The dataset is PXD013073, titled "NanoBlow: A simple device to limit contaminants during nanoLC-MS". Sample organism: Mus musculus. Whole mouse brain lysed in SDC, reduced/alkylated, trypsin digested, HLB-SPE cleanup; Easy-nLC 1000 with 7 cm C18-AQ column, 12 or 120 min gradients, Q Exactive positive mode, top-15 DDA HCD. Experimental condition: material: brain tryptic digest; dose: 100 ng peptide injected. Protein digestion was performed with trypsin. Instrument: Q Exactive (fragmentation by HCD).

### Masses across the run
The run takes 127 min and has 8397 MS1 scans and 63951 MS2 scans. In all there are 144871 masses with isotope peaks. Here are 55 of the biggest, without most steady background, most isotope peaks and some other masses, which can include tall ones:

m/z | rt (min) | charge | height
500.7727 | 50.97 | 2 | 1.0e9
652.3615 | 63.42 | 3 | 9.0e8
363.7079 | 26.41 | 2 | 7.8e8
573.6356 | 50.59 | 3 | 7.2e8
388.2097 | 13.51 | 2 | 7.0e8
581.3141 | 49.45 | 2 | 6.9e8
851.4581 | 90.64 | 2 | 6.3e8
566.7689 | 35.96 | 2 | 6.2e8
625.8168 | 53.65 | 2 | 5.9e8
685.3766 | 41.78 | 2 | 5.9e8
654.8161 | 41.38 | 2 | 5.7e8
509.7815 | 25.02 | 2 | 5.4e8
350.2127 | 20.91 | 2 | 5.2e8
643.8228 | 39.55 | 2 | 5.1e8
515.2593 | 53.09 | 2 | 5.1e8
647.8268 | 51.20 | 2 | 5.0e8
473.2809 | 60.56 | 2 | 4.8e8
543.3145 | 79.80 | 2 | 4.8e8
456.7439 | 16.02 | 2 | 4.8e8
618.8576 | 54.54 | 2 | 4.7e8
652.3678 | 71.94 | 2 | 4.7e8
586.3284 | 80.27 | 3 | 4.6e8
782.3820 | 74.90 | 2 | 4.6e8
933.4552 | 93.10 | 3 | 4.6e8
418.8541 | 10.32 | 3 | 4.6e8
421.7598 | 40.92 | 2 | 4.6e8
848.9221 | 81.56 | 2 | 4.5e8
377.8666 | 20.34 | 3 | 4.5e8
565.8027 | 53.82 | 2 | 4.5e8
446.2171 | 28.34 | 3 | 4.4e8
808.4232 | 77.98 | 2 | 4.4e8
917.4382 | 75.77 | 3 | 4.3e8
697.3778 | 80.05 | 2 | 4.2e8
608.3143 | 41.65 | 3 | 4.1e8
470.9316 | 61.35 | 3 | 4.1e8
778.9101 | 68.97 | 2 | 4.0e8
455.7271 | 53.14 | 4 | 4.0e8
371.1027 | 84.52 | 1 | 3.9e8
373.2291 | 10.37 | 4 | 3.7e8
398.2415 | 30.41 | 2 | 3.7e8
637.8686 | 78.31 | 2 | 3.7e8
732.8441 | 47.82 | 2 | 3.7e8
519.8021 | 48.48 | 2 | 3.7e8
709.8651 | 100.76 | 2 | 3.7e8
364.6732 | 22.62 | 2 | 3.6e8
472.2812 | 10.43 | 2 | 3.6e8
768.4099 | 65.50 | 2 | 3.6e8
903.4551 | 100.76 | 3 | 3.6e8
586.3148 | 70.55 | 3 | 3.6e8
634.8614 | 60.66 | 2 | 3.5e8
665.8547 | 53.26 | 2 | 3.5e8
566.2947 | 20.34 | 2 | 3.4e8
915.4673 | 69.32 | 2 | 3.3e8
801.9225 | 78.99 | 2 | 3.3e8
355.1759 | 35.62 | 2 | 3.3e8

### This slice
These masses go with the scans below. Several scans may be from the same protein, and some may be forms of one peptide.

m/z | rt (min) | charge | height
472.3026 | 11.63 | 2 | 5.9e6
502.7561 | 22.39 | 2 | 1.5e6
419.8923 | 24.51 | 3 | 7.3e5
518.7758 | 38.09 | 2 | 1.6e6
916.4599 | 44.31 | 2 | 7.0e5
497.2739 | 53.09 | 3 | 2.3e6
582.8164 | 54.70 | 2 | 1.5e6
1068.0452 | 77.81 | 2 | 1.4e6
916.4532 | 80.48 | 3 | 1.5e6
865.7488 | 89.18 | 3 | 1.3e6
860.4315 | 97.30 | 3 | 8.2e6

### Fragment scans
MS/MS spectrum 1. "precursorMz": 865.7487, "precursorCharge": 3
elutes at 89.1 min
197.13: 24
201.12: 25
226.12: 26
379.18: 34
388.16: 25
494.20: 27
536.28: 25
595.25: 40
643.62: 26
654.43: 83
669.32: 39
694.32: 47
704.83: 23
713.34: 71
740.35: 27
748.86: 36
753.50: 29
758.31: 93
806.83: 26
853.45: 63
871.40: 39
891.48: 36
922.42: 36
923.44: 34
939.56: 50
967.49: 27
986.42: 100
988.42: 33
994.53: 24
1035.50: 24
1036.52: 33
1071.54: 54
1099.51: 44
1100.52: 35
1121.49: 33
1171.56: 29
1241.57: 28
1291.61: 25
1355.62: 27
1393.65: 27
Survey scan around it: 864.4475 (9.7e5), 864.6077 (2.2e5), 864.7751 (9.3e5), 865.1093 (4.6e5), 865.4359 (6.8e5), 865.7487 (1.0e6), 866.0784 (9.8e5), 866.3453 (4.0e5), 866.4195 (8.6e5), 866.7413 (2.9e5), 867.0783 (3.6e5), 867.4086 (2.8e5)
Explained peaks: {"379.18": "y3", "494.20": "y4", "595.25": "y5", "758.31": "y6", "871.40": "y7", "986.42": "y8", "1099.51": "y9", "1241.57": "y11", "1355.62": "y12", "669.32": "b6", "740.35": "b7", "853.45": "b8", "967.49": "b9", "713.34": "b13++", "748.86": "b14++", "694.32": "y6-CH4SO", "922.42": "y8-CH4SO", "704.83": "b13-NH3++", "1100.52": "b20-NH3++", "226.12": "internal-PQ", "388.16": "internal-INC(+57.02)"}
Match: KADPQEAINC(+57.02)LNAAIDIYTDM(+15.99)GR (99%)

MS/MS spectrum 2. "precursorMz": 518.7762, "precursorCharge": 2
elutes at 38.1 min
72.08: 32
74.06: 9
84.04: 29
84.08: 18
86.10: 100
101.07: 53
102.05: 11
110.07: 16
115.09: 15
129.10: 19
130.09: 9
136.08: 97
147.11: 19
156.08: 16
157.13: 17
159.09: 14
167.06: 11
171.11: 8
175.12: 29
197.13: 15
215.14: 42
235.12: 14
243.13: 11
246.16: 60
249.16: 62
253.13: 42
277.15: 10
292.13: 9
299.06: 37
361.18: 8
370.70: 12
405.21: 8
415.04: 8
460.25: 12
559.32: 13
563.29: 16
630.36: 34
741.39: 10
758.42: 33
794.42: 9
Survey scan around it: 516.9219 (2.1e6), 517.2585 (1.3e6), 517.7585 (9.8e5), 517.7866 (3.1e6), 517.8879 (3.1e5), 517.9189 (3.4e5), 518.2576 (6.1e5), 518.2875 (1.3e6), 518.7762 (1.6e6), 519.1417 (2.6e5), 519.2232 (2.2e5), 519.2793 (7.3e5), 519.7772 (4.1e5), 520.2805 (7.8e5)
Explained peaks: {"156.08": "y1", "253.13": "y2", "794.42": "y7", "243.13": "b2", "235.12": "y2-H2O", "102.05": "a1", "215.14": "a2", "74.06": "Imm-T", "84.04": "Imm-E-H2O", "86.10": "Imm-L/I", "101.07": "Imm-Q", "110.07": "Imm-H"}
Match: ELATQQLPH (30%) or anything else (70%)

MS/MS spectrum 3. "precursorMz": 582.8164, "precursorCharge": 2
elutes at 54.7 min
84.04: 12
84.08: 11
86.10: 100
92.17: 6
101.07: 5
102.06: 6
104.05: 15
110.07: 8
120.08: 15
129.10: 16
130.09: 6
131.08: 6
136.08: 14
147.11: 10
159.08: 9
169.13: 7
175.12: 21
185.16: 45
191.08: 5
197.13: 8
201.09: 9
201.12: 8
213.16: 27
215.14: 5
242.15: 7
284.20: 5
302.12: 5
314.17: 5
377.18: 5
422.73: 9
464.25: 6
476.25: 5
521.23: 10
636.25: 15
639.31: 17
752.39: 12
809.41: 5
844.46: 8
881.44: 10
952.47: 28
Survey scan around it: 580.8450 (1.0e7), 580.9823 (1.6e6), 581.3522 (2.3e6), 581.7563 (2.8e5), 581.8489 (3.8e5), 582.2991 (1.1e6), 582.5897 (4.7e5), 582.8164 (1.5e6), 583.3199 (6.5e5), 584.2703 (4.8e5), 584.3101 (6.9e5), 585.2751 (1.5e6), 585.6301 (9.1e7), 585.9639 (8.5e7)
Explained peaks: {"175.12": "y1", "377.18": "y3", "476.25": "y4", "639.31": "y5", "752.39": "y6", "881.44": "y7", "952.47": "y8", "213.16": "b2", "284.20": "b3", "185.16": "a2", "201.09": "internal-AE", "314.17": "internal-LAE", "84.04": "Imm-E-H2O", "86.10": "Imm-L/I", "102.06": "Imm-E", "136.08": "Imm-Y"}
Match: VLAELYVSDR (99%)

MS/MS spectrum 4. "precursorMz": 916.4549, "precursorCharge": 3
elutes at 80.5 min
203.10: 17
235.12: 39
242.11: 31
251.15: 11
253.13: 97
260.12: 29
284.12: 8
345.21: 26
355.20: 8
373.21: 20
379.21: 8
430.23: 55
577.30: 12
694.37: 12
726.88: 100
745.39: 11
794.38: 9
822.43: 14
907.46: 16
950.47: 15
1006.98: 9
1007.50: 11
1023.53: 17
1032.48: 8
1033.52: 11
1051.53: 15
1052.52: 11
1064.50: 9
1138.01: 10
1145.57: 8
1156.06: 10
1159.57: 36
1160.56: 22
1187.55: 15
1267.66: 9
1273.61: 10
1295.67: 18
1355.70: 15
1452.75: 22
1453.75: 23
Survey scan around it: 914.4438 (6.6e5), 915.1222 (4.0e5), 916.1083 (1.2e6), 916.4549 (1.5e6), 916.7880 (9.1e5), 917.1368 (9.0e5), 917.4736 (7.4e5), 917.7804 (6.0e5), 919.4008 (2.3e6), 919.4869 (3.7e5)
Explained peaks: {"1355.70": "y12", "1452.75": "y13", "726.88": "y13++", "1023.53": "b12", "1273.61": "y26-NH3++", "1453.75": "y13 isotope"}
Match: SPTPPSAAGLGSNSAPPIPDSRLGEEN(+0.98)K (30%) or anything else (70%)

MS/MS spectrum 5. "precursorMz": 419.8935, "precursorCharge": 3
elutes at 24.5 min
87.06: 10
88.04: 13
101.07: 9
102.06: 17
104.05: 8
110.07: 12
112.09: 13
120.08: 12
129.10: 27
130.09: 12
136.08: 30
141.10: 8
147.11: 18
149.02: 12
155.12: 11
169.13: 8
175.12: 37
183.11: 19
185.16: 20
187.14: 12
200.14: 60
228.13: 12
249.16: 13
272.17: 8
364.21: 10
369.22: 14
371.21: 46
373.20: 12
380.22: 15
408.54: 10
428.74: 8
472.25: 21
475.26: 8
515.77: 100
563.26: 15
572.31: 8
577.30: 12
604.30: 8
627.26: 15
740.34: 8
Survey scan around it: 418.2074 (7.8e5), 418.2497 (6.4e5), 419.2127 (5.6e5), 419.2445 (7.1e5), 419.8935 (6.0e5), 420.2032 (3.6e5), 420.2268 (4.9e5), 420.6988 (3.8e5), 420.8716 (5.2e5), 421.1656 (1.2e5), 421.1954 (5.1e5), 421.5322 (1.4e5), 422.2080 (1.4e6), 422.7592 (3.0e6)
Explained peaks: {"175.12": "y1", "272.17": "y2", "364.21": "y6++", "428.74": "y7++", "472.25": "y8++", "515.77": "y9++", "572.31": "y10++", "228.13": "b2", "87.06": "a1", "200.14": "a2", "102.06": "Imm-E", "112.09": "Imm-R-NH3"}
Match: NLSSEEVARPR (99%)

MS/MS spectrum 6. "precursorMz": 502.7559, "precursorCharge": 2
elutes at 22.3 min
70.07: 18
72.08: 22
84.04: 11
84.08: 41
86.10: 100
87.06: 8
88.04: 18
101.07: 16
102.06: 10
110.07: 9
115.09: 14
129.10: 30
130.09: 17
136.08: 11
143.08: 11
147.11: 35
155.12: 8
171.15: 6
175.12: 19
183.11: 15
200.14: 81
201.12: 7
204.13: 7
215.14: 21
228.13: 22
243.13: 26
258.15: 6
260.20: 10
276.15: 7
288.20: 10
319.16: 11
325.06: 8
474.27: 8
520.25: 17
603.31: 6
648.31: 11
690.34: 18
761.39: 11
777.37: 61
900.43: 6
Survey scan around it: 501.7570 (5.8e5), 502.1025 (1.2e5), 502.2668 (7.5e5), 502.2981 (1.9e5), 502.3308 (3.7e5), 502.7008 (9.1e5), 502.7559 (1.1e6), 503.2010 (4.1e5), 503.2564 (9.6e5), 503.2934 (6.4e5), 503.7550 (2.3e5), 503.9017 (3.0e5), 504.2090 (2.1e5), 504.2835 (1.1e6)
Explained peaks: {"175.12": "y1", "474.27": "y4", "603.31": "y5", "690.34": "y6", "777.37": "y7", "228.13": "b2", "87.06": "a1", "200.14": "a2", "183.11": "internal-LS-H2O", "201.12": "internal-LS", "72.08": "Imm-V", "84.04": "Imm-E-H2O", "86.10": "Imm-L/I", "102.06": "Imm-E"}
Match: NLSSEEVAR (99%)

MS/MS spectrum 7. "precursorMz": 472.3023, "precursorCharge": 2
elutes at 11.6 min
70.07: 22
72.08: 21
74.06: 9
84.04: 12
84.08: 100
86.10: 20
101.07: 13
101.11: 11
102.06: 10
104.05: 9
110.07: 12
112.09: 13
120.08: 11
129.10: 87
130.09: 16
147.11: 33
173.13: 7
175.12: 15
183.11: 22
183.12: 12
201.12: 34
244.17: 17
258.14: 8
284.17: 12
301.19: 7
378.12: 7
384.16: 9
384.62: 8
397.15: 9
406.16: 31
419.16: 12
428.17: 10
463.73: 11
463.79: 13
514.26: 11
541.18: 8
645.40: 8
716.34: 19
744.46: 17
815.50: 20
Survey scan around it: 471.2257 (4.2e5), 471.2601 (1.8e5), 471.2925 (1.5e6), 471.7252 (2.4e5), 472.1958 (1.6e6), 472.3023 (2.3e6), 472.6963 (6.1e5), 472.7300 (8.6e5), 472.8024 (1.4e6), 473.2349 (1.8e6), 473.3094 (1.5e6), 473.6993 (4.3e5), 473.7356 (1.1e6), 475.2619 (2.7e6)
Explained peaks: {"147.11": "y1", "244.17": "y4++", "645.40": "y6", "744.46": "y7", "815.50": "y8", "129.10": "y1-H2O", "130.09": "y1-NH3", "258.14": "y2-NH3", "183.11": "b2-NH3", "101.11": "a1", "463.79": "parent-NH3++", "72.08": "Imm-V", "84.04": "Imm-Q-NH3", "84.08": "Imm-K-NH3", "86.10": "Imm-L/I", "101.07": "Imm-Q"}
Match: KAVSAIVQK (99%)

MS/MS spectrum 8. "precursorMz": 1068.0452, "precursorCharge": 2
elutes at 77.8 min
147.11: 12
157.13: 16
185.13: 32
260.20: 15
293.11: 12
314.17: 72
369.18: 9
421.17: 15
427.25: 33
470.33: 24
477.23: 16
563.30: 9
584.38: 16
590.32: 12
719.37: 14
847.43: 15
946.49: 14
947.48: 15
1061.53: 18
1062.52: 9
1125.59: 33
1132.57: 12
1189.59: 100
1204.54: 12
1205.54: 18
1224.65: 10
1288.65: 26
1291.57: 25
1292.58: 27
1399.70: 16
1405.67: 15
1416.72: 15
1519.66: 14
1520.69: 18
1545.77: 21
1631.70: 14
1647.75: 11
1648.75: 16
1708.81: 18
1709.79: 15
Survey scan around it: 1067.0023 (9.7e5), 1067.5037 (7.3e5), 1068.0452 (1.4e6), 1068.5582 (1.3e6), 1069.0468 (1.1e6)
Explained peaks: {"147.11": "y1", "260.20": "y2", "470.33": "y4", "584.38": "y5", "947.48": "y8", "1061.53": "y9", "1132.57": "y10", "1189.59": "y11", "1288.65": "y12", "1416.72": "y13", "1545.77": "y14", "1708.81": "y15", "185.13": "b2", "314.17": "b3", "427.25": "b4", "590.32": "b5", "719.37": "b6", "946.49": "b8", "1125.59": "y11-CH4SO", "1647.75": "b15-H2O", "157.13": "a2", "293.11": "internal-YE", "421.17": "internal-YEQ", "1648.75": "b15-H2O isotope"}
Match: AIEIYEQVGANTM(+15.99)DNPLLK (99%)

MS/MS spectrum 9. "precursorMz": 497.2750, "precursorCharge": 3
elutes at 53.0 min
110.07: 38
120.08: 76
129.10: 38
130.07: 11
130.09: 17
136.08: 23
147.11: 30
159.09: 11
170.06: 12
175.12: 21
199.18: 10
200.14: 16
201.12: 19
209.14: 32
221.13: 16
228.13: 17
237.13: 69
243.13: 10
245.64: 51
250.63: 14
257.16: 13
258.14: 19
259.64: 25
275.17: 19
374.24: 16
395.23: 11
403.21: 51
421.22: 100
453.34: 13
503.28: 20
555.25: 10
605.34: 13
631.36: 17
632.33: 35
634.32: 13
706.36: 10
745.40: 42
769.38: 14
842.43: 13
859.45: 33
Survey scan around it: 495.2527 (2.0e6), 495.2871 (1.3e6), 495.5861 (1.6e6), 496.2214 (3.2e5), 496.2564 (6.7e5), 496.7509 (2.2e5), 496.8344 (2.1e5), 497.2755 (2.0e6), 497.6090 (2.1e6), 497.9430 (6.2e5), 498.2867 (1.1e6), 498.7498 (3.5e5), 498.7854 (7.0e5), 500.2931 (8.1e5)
Explained peaks: {"147.11": "y1", "275.17": "y2", "374.24": "y3", "503.28": "y4", "632.33": "y5", "859.45": "y7", "237.13": "b2", "421.22": "b4", "259.64": "b5++", "631.36": "b6", "745.40": "b7", "129.10": "y1-H2O", "130.09": "y1-NH3", "257.16": "y2-H2O", "258.14": "y2-NH3", "842.43": "y7-NH3", "403.21": "b4-H2O", "250.63": "b5-H2O++", "209.14": "a2", "200.14": "internal-LN-CO", "228.13": "internal-LN", "243.13": "internal-LE", "395.23": "internal-PSPL", "110.07": "Imm-H"}
Match: HVPSPLNLEEVQK (99%)

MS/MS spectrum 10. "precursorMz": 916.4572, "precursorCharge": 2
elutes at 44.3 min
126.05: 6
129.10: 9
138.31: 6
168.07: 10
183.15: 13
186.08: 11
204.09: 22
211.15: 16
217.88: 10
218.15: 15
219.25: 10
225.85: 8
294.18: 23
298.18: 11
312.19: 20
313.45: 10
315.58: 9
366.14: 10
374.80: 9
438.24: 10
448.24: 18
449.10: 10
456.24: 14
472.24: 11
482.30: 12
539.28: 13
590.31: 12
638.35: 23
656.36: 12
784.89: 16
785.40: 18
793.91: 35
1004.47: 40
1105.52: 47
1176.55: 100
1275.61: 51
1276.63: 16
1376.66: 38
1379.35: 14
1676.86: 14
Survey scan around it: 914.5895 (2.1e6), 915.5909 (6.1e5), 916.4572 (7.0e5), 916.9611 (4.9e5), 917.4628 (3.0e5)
Explained peaks: {"218.15": "y2", "448.24": "y4", "590.31": "y6", "1004.47": "y10", "1105.52": "y11", "1176.55": "y12", "1275.61": "y13", "1376.66": "y14", "793.91": "y16++", "456.24": "b5", "656.36": "b7", "129.10": "y1-H2O", "784.89": "y16-H2O++", "785.40": "y16-NH3++", "438.24": "b5-H2O", "539.28": "b6-H2O", "638.35": "b7-H2O", "183.15": "internal-PL-CO", "211.15": "internal-PL", "294.18": "internal-PLT-H2O", "298.18": "internal-SPL", "312.19": "internal-PLT", "482.30": "internal-PLTVA"}
Match: TGSPLTVATGNDQAATEAK (99%)

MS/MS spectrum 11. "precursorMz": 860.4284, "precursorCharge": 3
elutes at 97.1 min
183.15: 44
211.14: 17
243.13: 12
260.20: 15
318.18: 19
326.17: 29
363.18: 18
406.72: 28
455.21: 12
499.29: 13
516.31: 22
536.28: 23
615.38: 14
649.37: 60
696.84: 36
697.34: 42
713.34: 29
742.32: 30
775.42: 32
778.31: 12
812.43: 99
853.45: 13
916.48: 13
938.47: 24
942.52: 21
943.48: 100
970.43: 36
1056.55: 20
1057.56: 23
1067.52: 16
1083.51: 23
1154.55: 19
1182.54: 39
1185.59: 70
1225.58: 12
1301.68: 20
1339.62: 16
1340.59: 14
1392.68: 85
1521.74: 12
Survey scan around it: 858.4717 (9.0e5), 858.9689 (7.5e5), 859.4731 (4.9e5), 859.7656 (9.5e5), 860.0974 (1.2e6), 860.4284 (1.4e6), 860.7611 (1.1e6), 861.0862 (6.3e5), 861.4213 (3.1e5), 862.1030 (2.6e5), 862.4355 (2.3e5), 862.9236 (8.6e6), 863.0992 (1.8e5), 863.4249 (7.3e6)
Explained peaks: {"363.18": "y3", "742.32": "y6", "970.43": "y8", "1083.51": "y9", "1154.55": "y10", "1225.58": "y11", "1339.62": "y12", "853.45": "b8", "713.34": "b13++"}
Match: KADPQEAINC(+57.02)LNAAIDIYTDMGR (90%)

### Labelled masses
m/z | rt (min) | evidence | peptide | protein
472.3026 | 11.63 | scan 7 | KAVSAIVQK | Nova2
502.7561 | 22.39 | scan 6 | NLSSEEVAR | Sgip1
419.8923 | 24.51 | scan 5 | NLSSEEVARPR | Sgip1
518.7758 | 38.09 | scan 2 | ELATQQLPH (only a guess) | S100a13, if the peptide is right
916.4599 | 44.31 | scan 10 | TGSPLTVATGNDQAATEAK | Sgip1
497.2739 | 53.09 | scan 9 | HVPSPLNLEEVQK | Sgip1
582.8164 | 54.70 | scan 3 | VLAELYVSDR | Nars1
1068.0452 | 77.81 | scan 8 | AIEIYEQVGANTM(+15.99)DNPLLK | Napb
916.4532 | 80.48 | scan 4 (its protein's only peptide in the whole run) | SPTPPSAAGLGSNSAPPIPDSRLGEEN(+0.98)K (only a guess) | Cherp, if the peptide is right (rests on one peptide)
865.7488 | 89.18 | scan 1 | KADPQEAINC(+57.02)LNAAIDIYTDM(+15.99)GR | Napb
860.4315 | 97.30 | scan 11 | KADPQEAINC(+57.02)LNAAIDIYTDMGR | Napb

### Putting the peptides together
- Scans 1, 8 and 11: 2 peptides of Beta-soluble NSF attachment protein (Napb, P28663). These scans cover residues 94-116 and 181-199 of its 298 residues.
- Scans 5, 6, 9 and 10: 4 peptides of SH3-containing GRB2-like protein 3-interacting protein 1 (Sgip1, Q8VD37). These scans cover residues 167-177, 263-281 and 368-380 of its 806 residues.